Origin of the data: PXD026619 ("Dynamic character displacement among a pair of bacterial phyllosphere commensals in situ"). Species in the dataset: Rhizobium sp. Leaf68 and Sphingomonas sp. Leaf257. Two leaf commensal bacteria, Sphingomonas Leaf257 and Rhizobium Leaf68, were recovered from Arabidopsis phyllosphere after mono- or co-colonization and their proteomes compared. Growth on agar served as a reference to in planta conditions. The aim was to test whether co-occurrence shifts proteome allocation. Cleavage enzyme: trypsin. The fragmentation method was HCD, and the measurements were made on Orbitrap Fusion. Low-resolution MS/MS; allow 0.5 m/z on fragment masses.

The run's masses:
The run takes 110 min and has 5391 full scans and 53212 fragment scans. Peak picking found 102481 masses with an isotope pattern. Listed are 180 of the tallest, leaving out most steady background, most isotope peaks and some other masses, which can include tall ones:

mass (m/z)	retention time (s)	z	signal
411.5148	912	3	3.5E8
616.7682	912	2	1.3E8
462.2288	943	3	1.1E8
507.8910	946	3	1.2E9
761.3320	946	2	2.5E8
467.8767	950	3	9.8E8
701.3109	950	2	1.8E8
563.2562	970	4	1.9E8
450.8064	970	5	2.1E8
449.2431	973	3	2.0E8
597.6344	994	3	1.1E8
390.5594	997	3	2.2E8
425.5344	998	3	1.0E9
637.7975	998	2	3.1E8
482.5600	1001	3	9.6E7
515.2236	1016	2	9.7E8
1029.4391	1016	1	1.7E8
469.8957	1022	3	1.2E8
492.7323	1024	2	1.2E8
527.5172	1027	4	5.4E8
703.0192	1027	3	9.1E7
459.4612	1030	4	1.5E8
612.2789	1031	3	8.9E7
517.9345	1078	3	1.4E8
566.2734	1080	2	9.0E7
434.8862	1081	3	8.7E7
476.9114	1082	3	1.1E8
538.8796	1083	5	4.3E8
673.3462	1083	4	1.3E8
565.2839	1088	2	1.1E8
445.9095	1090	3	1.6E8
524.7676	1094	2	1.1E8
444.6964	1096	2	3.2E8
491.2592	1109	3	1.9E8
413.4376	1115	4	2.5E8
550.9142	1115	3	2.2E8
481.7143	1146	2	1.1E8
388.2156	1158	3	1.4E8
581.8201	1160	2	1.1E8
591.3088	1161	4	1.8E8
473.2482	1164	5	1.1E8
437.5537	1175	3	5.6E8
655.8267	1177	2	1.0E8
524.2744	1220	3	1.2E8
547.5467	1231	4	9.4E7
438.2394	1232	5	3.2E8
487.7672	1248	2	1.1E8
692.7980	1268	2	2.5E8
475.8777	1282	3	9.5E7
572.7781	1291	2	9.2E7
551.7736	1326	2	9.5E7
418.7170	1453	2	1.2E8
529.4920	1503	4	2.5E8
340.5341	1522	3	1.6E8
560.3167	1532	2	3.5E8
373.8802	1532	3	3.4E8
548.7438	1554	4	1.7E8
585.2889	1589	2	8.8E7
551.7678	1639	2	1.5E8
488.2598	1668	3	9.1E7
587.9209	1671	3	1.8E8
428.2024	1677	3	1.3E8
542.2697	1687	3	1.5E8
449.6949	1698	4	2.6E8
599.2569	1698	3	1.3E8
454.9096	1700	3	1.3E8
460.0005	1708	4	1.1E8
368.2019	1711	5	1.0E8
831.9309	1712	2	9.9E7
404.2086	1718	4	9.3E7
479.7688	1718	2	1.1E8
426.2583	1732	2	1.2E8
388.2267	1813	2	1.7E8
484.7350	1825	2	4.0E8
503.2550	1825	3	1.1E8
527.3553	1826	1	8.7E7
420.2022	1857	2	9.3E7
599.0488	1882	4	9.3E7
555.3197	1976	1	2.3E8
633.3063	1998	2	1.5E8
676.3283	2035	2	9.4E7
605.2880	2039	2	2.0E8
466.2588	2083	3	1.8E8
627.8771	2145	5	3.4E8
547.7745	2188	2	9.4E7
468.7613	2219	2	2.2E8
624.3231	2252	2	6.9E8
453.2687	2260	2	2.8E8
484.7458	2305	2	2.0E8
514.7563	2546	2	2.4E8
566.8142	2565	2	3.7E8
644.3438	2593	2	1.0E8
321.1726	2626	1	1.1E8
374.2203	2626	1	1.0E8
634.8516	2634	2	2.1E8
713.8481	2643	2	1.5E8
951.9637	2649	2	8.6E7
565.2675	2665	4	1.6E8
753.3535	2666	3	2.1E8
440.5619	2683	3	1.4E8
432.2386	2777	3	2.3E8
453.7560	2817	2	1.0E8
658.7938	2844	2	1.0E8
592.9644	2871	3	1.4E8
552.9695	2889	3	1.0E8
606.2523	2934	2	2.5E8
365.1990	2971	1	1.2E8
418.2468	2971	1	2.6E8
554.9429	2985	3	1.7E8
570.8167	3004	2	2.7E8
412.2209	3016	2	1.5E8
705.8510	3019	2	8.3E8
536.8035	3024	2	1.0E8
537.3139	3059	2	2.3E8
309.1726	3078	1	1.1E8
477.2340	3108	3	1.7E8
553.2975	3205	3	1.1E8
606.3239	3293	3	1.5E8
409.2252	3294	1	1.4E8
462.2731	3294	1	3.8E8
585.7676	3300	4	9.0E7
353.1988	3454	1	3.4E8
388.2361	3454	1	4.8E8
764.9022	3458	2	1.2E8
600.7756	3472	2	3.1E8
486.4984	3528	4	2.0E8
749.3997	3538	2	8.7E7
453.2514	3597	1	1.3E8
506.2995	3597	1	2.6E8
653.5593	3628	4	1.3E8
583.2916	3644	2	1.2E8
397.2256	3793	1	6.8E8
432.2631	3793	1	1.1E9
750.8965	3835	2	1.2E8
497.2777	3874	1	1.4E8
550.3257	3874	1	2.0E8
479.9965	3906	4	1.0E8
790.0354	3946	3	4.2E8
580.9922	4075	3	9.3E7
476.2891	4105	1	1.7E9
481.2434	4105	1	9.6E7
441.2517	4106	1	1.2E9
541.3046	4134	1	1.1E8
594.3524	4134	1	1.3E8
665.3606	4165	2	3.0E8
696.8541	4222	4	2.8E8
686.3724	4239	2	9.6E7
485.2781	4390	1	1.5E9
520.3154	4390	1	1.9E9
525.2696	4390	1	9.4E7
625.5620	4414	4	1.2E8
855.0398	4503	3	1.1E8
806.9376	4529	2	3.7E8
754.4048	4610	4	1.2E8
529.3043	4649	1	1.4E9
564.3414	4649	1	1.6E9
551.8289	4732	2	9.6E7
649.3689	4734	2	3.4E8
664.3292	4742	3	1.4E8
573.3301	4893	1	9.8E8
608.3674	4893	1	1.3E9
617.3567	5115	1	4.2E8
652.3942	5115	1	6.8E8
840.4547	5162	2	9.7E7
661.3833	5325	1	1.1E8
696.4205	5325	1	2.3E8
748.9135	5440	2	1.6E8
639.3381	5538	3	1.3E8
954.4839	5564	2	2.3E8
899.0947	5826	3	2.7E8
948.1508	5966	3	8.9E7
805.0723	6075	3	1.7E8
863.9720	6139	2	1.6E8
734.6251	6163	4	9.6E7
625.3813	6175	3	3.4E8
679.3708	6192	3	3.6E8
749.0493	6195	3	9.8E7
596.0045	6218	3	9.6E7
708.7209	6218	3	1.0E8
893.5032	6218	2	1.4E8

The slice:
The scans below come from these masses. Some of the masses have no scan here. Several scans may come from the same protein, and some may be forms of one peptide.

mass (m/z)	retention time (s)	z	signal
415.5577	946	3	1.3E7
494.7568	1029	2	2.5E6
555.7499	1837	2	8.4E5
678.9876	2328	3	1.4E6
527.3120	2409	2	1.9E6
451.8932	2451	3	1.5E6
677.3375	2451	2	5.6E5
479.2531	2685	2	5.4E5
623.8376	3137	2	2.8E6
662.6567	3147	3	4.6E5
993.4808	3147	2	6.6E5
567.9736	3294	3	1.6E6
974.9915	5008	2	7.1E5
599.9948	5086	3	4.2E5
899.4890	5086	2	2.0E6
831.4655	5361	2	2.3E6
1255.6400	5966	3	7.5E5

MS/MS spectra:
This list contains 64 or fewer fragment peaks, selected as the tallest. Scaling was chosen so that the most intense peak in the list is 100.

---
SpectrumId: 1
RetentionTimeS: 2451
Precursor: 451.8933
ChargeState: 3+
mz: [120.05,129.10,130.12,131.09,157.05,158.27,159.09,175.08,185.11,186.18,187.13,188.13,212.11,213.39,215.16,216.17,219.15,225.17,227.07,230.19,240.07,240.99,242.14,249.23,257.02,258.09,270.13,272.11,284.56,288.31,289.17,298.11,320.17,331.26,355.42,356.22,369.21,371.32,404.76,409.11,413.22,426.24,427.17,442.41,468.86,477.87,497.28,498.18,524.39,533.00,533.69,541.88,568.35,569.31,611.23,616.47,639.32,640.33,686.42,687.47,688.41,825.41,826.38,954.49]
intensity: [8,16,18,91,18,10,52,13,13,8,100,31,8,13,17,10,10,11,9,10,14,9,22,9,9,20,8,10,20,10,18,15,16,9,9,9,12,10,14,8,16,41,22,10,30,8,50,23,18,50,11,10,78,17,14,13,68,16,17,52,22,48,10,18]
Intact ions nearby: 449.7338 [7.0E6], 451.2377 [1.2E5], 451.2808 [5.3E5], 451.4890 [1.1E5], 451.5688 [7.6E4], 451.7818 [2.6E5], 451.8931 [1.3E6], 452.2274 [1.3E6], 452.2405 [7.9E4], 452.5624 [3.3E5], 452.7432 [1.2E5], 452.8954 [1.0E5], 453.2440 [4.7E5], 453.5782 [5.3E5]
Fragment annotation: 131.09: a2, 175.08: y1, 249.23: y4(2+), 272.11: b3 or y2-NH3, 289.17: y2, 320.17: y6(2+), 413.22: y7(2+), 426.24: y3, 477.87: y8(2+), 497.28: y4, 498.18: y4+i, 524.39: b10-H2O(2+), 533.00: b10(2+) or y9-H2O(2+), 541.88: y9(2+), 568.35: y5, 569.31: y5+i, 639.32: y6, 640.33: y6+i, 825.41: y7, 826.38: y7+i, 954.49: y8
Sequences that fit:
* SALQEWAAAHNR (confidence 99%)

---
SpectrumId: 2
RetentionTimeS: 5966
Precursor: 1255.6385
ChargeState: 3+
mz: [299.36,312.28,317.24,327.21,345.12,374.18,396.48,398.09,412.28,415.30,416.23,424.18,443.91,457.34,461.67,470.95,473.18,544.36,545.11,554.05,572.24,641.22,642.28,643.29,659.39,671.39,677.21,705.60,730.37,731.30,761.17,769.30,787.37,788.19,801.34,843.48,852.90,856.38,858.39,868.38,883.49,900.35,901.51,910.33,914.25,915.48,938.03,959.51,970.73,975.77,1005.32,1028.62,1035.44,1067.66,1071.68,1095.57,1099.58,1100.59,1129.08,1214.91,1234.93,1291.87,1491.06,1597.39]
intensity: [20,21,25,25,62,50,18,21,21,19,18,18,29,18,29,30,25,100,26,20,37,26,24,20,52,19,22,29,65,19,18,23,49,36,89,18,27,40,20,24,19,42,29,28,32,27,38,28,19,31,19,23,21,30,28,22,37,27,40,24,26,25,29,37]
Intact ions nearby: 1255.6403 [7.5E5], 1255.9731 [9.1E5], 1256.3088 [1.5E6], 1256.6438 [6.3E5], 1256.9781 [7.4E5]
Fragment annotation: 374.18: y3, 473.18: y4, 544.36: y5, 572.24: b6, 641.22: b7-H2O or y6-H2O, 659.39: y6 or b7, 730.37: y7, 731.30: y7+i, 769.30: b8-H2O, 787.37: b8, 801.34: y8, 883.49: b9-NH3, 900.35: b9, 901.51: b9+i, 914.25: y9, 1028.62: y10, 1071.68: y20(2+), 1099.58: y11, 1100.59: y11+i, 1291.87: y24(2+), 1597.39: y30(2+)
Sequences that fit:
* VSSGLQSQLGLIDPDIRQLESDQADANLAADAVQAR (confidence 90%)

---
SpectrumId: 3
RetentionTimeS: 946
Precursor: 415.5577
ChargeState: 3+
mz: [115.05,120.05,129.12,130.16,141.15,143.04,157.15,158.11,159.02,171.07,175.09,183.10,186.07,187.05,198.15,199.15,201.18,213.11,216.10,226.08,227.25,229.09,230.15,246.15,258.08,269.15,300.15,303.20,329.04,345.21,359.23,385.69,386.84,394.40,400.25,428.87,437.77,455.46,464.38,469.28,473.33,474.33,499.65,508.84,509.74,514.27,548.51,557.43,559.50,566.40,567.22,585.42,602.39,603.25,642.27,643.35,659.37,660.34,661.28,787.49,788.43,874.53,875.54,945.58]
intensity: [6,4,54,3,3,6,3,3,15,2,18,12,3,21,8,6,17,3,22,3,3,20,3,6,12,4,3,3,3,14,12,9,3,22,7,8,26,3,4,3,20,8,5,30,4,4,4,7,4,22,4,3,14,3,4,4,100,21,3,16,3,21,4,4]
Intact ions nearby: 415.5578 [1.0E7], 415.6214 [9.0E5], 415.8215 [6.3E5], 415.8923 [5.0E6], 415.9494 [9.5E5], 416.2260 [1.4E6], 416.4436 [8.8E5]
Fragment annotation: 157.15: y1-H2O, 158.11: y1-NH3, 175.09: y1, 201.18: a2, 229.09: b2, 246.15: y2, 300.15: b3, 345.21: y3, 394.40: y7(2+), 428.87: y8-H2O(2+), 437.77: y8(2+), 473.33: y9(2+), 508.84: y10(2+), 566.40: y11(2+), 602.39: y5, 603.25: y5+i, 659.37: y6, 660.34: y6+i, 787.49: y7, 788.43: y7+i, 874.53: y8, 875.54: y8+i, 945.58: y9
Sequences that fit:
* IDAASKGQEVAR (confidence 99%)

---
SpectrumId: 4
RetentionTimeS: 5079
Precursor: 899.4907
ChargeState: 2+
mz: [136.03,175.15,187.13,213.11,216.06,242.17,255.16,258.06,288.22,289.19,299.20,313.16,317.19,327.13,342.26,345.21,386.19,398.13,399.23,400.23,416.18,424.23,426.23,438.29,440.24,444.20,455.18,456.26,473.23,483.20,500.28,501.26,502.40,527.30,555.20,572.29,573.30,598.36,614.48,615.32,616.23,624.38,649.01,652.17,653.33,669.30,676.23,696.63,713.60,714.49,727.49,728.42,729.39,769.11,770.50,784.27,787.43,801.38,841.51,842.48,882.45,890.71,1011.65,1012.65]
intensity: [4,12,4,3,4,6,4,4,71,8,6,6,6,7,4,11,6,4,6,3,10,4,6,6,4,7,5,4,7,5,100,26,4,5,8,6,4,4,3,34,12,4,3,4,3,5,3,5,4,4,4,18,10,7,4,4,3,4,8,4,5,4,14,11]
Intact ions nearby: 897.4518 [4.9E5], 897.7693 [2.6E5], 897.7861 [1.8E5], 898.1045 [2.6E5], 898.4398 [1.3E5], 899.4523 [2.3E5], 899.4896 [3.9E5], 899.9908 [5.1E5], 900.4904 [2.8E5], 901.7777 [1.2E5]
Fragment annotation: 175.15: y1, 187.13: b2, 288.22: y2, 313.16: b4-H2O, 386.19: y3-NH3, 416.18: a5, 426.23: b5-H2O, 444.20: b5, 500.28: y4, 501.26: y4+i, 555.20: b6-NH3, 572.29: b6, 598.36: y5-NH3, 615.32: y5, 616.23: y5+i, 728.42: y6, 729.39: y6+i, 787.43: b8, 841.51: y7, 842.48: y7+i, 882.45: b9-H2O, 1011.65: y9
Sequences that fit:
* VSSGLQSQLGLIDPDIR (confidence 99%)

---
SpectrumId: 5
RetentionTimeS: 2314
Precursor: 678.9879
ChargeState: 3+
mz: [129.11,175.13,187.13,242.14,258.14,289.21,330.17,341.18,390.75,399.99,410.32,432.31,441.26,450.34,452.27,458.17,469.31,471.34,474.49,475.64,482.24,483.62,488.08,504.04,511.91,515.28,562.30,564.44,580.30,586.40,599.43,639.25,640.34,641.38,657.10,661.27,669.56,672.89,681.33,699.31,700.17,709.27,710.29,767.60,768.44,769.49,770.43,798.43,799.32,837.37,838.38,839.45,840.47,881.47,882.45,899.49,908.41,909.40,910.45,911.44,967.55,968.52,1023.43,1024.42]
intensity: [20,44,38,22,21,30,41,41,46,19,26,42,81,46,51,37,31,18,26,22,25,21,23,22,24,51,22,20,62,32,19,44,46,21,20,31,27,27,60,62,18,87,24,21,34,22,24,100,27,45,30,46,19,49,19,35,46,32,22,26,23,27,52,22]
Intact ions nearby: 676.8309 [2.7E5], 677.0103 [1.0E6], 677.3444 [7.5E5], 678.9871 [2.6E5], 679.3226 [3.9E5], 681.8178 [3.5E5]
Fragment annotation: 129.11: a1, 175.13: y1, 258.14: b5(2+), 289.21: y2, 399.99: b8(2+), 450.34: b9(2+), 452.27: y3, 458.17: b4, 515.28: b5, 562.30: y4-H2O, 564.44: b11(2+), 580.30: y4, 681.33: b7-H2O, 699.31: b7, 700.17: b7+i, 709.27: y5, 710.29: y5+i, 770.43: a8, 798.43: b8, 799.32: b8+i, 837.37: y6, 838.38: y6+i, 899.49: b9, 908.41: y7, 909.40: y7+i, 1023.43: y8, 1024.42: y8+i
Sequences that fit:
* RADDGPSVTLDAQEQYNR (confidence 99%)

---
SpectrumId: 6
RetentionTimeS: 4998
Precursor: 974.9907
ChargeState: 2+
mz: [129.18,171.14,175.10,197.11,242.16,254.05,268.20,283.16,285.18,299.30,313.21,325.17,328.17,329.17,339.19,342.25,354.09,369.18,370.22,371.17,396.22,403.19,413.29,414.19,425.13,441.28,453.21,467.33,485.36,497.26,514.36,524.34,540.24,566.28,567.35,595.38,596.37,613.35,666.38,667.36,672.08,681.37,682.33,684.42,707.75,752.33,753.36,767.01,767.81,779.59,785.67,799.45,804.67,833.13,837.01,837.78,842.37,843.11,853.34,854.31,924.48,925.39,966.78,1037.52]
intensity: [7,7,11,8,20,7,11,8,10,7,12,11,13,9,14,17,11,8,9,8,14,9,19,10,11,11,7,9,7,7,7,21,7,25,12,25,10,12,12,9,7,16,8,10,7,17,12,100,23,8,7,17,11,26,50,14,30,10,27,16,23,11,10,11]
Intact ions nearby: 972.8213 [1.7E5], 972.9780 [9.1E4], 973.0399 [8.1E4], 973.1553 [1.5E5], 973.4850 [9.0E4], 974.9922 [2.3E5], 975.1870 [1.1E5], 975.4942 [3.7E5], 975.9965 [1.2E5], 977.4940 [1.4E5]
Fragment annotation: 129.18: b2, 175.10: y1, 242.16: b3, 285.18: a4, 313.21: b4, 342.25: a5, 370.22: b5, 403.19: y3, 413.29: a6, 441.28: b6, 514.36: a7, 524.34: b7-H2O, 566.28: y4, 567.35: y4+i, 595.38: b8-H2O, 596.37: b8-H2O+i, 613.35: b8, 666.38: b9-H2O, 681.37: y5, 682.33: y5+i, 684.42: b9, 752.33: y6, 853.34: y7, 854.31: y7+i, 924.48: y8, 925.39: y8+i, 1037.52: y9
Sequences that fit:
* AGLAGATAALDLATADYNNR (confidence 99%)

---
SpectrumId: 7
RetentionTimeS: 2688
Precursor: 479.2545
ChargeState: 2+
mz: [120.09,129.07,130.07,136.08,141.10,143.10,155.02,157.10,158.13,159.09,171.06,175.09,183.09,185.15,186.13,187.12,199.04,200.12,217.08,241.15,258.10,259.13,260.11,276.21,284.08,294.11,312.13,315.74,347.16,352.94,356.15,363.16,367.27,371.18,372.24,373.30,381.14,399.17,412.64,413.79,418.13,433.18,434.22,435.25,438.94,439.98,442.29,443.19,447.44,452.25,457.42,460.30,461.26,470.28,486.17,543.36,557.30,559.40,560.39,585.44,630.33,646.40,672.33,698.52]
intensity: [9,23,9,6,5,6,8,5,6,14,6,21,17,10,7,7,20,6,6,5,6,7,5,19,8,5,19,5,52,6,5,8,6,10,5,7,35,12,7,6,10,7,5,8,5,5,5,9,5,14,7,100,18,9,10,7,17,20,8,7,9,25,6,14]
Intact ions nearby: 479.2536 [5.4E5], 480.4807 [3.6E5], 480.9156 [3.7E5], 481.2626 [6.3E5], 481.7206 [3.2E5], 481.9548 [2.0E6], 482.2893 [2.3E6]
Fragment annotation: 155.02: a2, 157.10: y1-H2O, 158.13: y1-NH3, 175.09: y1, 183.09: b2, 259.13: y2-NH3, 276.21: y2, 284.08: a3, 294.11: b3-H2O, 312.13: b3, 347.16: y3, 371.18: a4, 381.14: b4-H2O, 399.17: b4, 442.29: y4-H2O, 460.30: y4, 461.26: y4+i, 559.40: y5, 560.39: y5+i, 646.40: y6
Sequences that fit:
* [Gln->pyro-Glu]-QAESVLATR (confidence 99%)

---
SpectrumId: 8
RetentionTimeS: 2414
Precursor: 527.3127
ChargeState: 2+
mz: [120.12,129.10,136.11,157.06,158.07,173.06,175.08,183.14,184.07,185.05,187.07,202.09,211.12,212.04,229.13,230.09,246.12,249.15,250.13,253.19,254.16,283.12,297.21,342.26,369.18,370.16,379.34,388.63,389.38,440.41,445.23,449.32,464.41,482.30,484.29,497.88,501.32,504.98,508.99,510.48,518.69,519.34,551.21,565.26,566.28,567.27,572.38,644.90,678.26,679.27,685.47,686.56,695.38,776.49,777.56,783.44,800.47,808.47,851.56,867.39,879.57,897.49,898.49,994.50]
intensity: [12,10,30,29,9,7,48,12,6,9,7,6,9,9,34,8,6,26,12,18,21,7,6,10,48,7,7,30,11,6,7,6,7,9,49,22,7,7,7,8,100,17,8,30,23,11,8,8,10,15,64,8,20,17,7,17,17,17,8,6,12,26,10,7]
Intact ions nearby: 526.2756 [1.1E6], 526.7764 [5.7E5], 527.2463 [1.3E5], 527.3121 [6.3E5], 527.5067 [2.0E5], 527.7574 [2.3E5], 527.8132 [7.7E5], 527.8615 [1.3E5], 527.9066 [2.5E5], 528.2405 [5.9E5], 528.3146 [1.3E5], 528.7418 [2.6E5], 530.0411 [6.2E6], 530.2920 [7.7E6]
Fragment annotation: 129.10: a1, 157.06: y1-H2O, 175.08: y1, 229.13: y2-NH3, 246.12: y2, 254.16: b2, 342.26: y3-NH3, 369.18: b3, 370.16: b3+i, 449.32: y9(2+), 482.30: b4, 484.29: y5-NH3, 501.32: y5, 518.69: prec-H2O(2+), 572.38: y6, 678.26: b7-NH3, 685.47: y7, 686.56: y7+i, 695.38: b7, 783.44: y8-NH3, 800.47: y8, 808.47: b8, 851.56: a9, 879.57: b9, 897.49: y9, 898.49: y9+i
Sequences that fit:
* RPDIAAALAR (confidence 99%)

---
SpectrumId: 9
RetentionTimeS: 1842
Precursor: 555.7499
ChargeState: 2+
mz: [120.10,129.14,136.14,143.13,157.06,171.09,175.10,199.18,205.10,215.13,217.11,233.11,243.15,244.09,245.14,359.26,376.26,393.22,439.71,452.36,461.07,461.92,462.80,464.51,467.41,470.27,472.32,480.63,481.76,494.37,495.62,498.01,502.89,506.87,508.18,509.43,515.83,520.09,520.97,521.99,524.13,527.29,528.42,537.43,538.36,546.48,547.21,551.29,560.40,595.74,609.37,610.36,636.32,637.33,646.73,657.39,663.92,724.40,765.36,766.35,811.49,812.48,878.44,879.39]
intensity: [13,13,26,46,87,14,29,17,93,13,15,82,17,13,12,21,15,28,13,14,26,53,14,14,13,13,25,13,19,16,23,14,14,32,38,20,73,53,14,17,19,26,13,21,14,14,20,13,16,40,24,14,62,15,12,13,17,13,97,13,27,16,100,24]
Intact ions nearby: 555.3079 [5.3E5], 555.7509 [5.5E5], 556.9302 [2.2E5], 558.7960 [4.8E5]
Fragment annotation: 157.06: y1-H2O, 175.10: y1, 205.10: a2, 215.13: b2-H2O, 233.11: b2, 393.22: y3, 439.71: y7(2+), 508.18: y4, 636.32: y5, 637.33: y5+i, 765.36: y6, 766.35: y6+i, 878.44: y7, 879.39: y7+i
Sequences that fit:
* TMIEQDMSR (confidence 99%)

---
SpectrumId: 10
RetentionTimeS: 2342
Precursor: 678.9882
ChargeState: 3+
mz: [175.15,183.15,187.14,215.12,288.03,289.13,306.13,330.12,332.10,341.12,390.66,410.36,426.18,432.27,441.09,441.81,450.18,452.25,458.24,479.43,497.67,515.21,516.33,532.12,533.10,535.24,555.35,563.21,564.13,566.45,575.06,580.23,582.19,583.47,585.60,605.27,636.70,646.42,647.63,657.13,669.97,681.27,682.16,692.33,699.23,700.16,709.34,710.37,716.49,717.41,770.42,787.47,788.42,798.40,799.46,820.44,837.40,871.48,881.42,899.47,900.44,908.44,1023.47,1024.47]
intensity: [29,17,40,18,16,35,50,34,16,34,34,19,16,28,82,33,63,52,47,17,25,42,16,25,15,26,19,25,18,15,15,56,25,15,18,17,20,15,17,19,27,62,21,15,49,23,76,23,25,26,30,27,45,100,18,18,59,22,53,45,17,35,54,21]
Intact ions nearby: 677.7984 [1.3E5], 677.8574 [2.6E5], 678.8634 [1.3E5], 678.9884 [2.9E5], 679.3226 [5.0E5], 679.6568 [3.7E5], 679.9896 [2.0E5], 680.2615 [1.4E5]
Same precursor as scan 5 and at about the same time. Shared peaks include that scan's y1, y2, y3, y4, y5, y6, y7 and y8.
Fragment annotation: 175.15: y1, 289.13: y2, 450.18: b9(2+), 452.25: y3, 458.24: b4, 515.21: b5, 516.33: b5+i, 555.35: b11-H2O(2+), 580.23: y4, 681.27: b7-H2O, 682.16: b7-H2O+i, 692.33: y5-NH3, 699.23: b7, 700.16: b7+i, 709.34: y5, 710.37: y5+i, 770.42: a8, 798.40: b8, 799.46: b8+i, 837.40: y6, 899.47: b9, 900.44: b9+i, 908.44: y7, 1023.47: y8, 1024.47: y8+i
Sequences that fit:
* RADDGPSVTLDAQEQYNR (confidence 99%)

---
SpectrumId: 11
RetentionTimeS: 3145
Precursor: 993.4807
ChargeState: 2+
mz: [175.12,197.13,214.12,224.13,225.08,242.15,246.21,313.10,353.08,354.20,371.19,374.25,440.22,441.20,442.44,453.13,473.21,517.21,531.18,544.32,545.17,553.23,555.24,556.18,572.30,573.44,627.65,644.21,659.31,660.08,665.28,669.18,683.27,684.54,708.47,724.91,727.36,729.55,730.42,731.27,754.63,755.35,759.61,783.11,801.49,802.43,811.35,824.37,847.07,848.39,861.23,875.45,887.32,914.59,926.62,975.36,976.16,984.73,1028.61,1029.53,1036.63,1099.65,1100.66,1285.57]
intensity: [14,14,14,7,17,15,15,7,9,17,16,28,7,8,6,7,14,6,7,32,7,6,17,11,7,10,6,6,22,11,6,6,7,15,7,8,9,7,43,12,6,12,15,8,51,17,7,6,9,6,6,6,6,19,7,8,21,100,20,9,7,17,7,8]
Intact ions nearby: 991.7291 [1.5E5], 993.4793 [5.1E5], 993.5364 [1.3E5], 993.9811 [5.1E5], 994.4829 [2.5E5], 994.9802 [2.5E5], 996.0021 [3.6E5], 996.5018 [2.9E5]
Compared with scan 2, the neutral mass is about 1778.95 Da lighter. Recurring here: scan 2's y3, y4, y5, y7, y8, y9, y10 and y11.
Fragment annotation: 175.12: y1, 214.12: a2, 224.13: b2-H2O, 225.08: b2-NH3, 242.15: b2, 246.21: y2, 353.08: b3-H2O, 354.20: b3-NH3, 371.19: b3, 374.25: y3, 440.22: b4-H2O, 441.20: b4-NH3, 473.21: y4, 544.32: y5, 545.17: y5+i, 555.24: b5-H2O, 573.44: b5, 659.31: y6, 683.27: b6-H2O, 730.42: y7, 731.27: y7+i, 755.35: b7-NH3, 801.49: y8, 802.43: y8+i, 887.32: b8, 914.59: y9, 984.73: prec-H2O(2+), 1028.61: y10, 1029.53: y10+i, 1099.65: y11, 1100.66: y11+i, 1285.57: y13
Sequences that fit:
* QLESDQADANLAADAVQAR (confidence 99%)

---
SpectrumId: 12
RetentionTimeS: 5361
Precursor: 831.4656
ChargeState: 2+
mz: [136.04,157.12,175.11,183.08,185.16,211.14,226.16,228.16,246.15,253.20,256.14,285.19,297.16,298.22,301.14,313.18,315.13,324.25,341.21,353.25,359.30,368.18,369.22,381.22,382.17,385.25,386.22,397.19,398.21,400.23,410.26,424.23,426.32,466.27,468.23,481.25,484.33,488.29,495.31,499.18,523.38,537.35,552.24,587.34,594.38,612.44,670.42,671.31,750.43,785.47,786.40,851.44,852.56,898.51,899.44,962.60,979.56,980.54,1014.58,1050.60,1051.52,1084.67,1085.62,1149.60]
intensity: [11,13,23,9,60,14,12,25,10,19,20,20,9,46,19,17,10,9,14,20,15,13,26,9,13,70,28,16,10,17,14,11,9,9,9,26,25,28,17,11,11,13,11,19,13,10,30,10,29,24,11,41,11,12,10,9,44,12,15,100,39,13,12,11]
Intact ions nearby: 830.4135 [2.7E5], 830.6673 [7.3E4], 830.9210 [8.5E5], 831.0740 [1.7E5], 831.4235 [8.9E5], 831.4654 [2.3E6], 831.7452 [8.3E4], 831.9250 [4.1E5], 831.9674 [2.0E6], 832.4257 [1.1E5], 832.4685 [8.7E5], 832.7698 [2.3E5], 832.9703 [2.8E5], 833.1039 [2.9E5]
Fragment annotation: 136.04: imm(Y), 157.12: a2 or y1-H2O, 175.11: y1, 185.16: b2, 228.16: y2-H2O, 246.15: y2, 298.22: b3, 341.21: y3-H2O or a4, 359.30: y3, 369.22: b4, 426.32: b5, 488.29: y4, 495.31: b6-H2O, 587.34: y5, 594.38: b7-H2O, 612.44: b7, 750.43: y6, 851.44: y7, 852.56: y7+i, 979.56: y8, 980.54: y8+i, 1050.60: y9, 1051.52: y9+i, 1149.60: y10
Sequences that fit:
* LALAGSVAQTYVELAR (confidence 99%)

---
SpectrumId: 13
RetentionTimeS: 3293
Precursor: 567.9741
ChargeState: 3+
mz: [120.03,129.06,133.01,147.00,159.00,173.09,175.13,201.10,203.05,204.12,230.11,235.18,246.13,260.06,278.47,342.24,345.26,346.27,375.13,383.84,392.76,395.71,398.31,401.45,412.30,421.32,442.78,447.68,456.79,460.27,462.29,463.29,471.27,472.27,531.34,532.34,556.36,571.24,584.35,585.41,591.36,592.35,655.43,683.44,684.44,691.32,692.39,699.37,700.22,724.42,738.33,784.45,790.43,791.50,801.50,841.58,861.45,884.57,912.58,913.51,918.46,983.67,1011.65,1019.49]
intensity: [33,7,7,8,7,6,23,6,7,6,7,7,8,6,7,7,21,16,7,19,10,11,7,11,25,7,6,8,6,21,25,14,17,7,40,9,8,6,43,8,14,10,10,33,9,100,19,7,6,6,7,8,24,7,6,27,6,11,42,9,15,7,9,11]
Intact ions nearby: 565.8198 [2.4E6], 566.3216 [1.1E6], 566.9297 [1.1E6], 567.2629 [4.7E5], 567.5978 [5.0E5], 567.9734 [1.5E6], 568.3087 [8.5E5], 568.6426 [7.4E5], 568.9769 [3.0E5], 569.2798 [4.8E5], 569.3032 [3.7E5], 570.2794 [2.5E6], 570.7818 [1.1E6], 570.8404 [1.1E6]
Fragment annotation: 129.06: a1, 173.09: y3(2+), 175.13: y1, 246.13: y2, 342.24: b6(2+), 345.26: y3, 392.76: b7(2+), 395.71: y7(2+), 412.30: b8-H2O(2+), 421.32: b8(2+), 456.79: b9(2+), 460.27: y4, 471.27: b4, 472.27: b4+i, 531.34: y5, 532.34: y5+i, 556.36: a5, 584.35: b5, 585.41: b5+i, 655.43: a6, 683.44: b6, 684.44: b6+i, 691.32: y6, 692.39: y6+i, 784.45: b7, 790.43: y7, 791.50: y7+i, 841.58: b8, 861.45: y8, 912.58: b9, 913.51: b9+i, 918.46: y9, 1011.65: b10, 1019.49: y10
Sequences that fit:
* RLNSLVTGAVC[Carbamidomethyl]ADVAR (confidence 99%)

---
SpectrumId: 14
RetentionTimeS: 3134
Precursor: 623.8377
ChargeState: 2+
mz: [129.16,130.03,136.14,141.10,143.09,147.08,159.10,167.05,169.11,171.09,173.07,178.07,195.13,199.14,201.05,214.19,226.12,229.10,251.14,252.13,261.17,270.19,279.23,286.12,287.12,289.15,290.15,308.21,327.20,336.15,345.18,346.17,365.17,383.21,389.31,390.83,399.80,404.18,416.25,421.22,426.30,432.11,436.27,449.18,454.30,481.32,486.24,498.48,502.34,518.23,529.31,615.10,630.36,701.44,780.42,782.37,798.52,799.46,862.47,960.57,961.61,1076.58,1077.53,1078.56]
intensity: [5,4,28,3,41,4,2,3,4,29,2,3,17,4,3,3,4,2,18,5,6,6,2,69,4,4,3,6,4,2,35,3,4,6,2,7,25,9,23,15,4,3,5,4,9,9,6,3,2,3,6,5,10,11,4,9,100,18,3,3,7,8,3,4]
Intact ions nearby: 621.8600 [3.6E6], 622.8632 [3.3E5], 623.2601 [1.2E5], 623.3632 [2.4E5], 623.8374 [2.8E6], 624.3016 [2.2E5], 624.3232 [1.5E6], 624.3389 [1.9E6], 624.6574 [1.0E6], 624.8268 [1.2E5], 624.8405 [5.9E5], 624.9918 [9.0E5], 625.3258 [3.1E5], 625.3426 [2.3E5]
Fragment annotation: 129.16: y1-H2O, 136.14: imm(Y), 143.09: a2, 147.08: y1, 171.09: b2, 286.12: b3, 327.20: y3-H2O, 345.18: y3, 399.80: y8(2+), 416.25: y4, 421.22: a4, 449.18: b4, 481.32: y9(2+), 518.23: a5, 529.31: y5, 630.36: y6, 701.44: y7, 780.42: y8-H2O, 798.52: y8, 799.46: y8+i, 961.61: y9, 1076.58: y10, 1077.53: y10+i
Sequences that fit:
* GLDYPATIAPTK (confidence 99%)

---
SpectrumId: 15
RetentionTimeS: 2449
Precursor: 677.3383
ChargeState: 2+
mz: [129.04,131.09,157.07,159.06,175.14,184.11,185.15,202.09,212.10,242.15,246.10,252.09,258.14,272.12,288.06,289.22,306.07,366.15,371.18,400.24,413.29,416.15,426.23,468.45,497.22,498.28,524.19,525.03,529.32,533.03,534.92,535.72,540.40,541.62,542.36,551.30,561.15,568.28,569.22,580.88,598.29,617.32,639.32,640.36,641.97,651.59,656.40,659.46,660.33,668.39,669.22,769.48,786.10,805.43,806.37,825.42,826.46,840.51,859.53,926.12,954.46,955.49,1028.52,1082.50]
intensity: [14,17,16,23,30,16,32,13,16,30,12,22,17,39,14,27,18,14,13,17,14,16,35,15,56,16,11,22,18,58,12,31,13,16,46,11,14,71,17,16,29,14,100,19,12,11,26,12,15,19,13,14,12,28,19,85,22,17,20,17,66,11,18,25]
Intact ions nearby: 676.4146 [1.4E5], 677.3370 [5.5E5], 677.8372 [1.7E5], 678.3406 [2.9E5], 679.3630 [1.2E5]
Same neutral mass as scan 1, at another charge and at about the same time. Shared peaks include scan 1's y2, y3, y4, y5, y6, y7, y7(2+) and y8.
Fragment annotation: 131.09: a2, 157.07: y1-H2O, 175.14: y1, 272.12: b3, 289.22: y2, 400.24: b4, 413.29: y7(2+), 426.23: y3, 497.22: y4, 498.28: y4+i, 529.32: b5, 551.30: y5-NH3, 568.28: y5, 569.22: y5+i, 598.29: y10(2+), 639.32: y6, 640.36: y6+i, 668.39: prec-H2O(2+), 825.42: y7, 826.46: y7+i, 954.46: y8, 955.49: y8+i, 1082.50: y9
Sequences that fit:
* SALQEWAAAHNR (confidence 99%)

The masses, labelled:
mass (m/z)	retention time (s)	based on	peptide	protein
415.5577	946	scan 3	IDAASKGQEVAR	Efflux transporter outer membrane subunit (A0ABU5LW23)
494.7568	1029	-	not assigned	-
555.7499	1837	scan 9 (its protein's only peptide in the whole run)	TMIEQDMSR	ruvX (rests on one peptide)
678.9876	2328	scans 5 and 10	RADDGPSVTLDAQEQYNR	Efflux transporter outer membrane subunit (A0ABU5LW23)
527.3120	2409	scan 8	RPDIAAALAR	Efflux transporter outer membrane subunit (A0ABU5LW23)
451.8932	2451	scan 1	SALQEWAAAHNR	rnc
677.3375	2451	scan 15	SALQEWAAAHNR	rnc
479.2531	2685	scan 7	[Gln->pyro-Glu]-QAESVLATR	Efflux transporter outer membrane subunit (A0ABU5LW23)
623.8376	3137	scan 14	GLDYPATIAPTK	Efflux transporter outer membrane subunit (A0ABU5LW23)
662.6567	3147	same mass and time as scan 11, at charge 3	QLESDQADANLAADAVQAR	Efflux transporter outer membrane subunit (A0ABU5LW23)
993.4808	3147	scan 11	QLESDQADANLAADAVQAR	Efflux transporter outer membrane subunit (A0ABU5LW23)
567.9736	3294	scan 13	RLNSLVTGAVC[Carbamidomethyl]ADVAR	rnc
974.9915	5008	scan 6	AGLAGATAALDLATADYNNR	Efflux transporter outer membrane subunit (A0ABU5LW23)
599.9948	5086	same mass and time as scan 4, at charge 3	VSSGLQSQLGLIDPDIR	Efflux transporter outer membrane subunit (A0ABU5LW23)
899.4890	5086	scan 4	VSSGLQSQLGLIDPDIR	Efflux transporter outer membrane subunit (A0ABU5LW23)
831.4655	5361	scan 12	LALAGSVAQTYVELAR	Efflux transporter outer membrane subunit (A0ABU5LW23)
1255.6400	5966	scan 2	VSSGLQSQLGLIDPDIRQLESDQADANLAADAVQAR	Efflux transporter outer membrane subunit (A0ABU5LW23)

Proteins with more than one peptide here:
- Scans 1, 13 and 15: 2 peptides of Ribonuclease 3 (rnc, A0A147HZU6, Sphingomonas sanguinis). These scans cover residues 70-85 and 155-166 of its 221 residues.
- Scans 2, 3, 4, 5, 6, 7, 8, 10, 11, 12 and 14: 10 peptides of Efflux transporter outer membrane subunit (N4G62_18105, A0ABU5LW23, Sphingomonas sanguinis). These scans cover residues 78-104, 162-177, 248-259, 280-301, 350-369 and 412-447 of its 467 residues.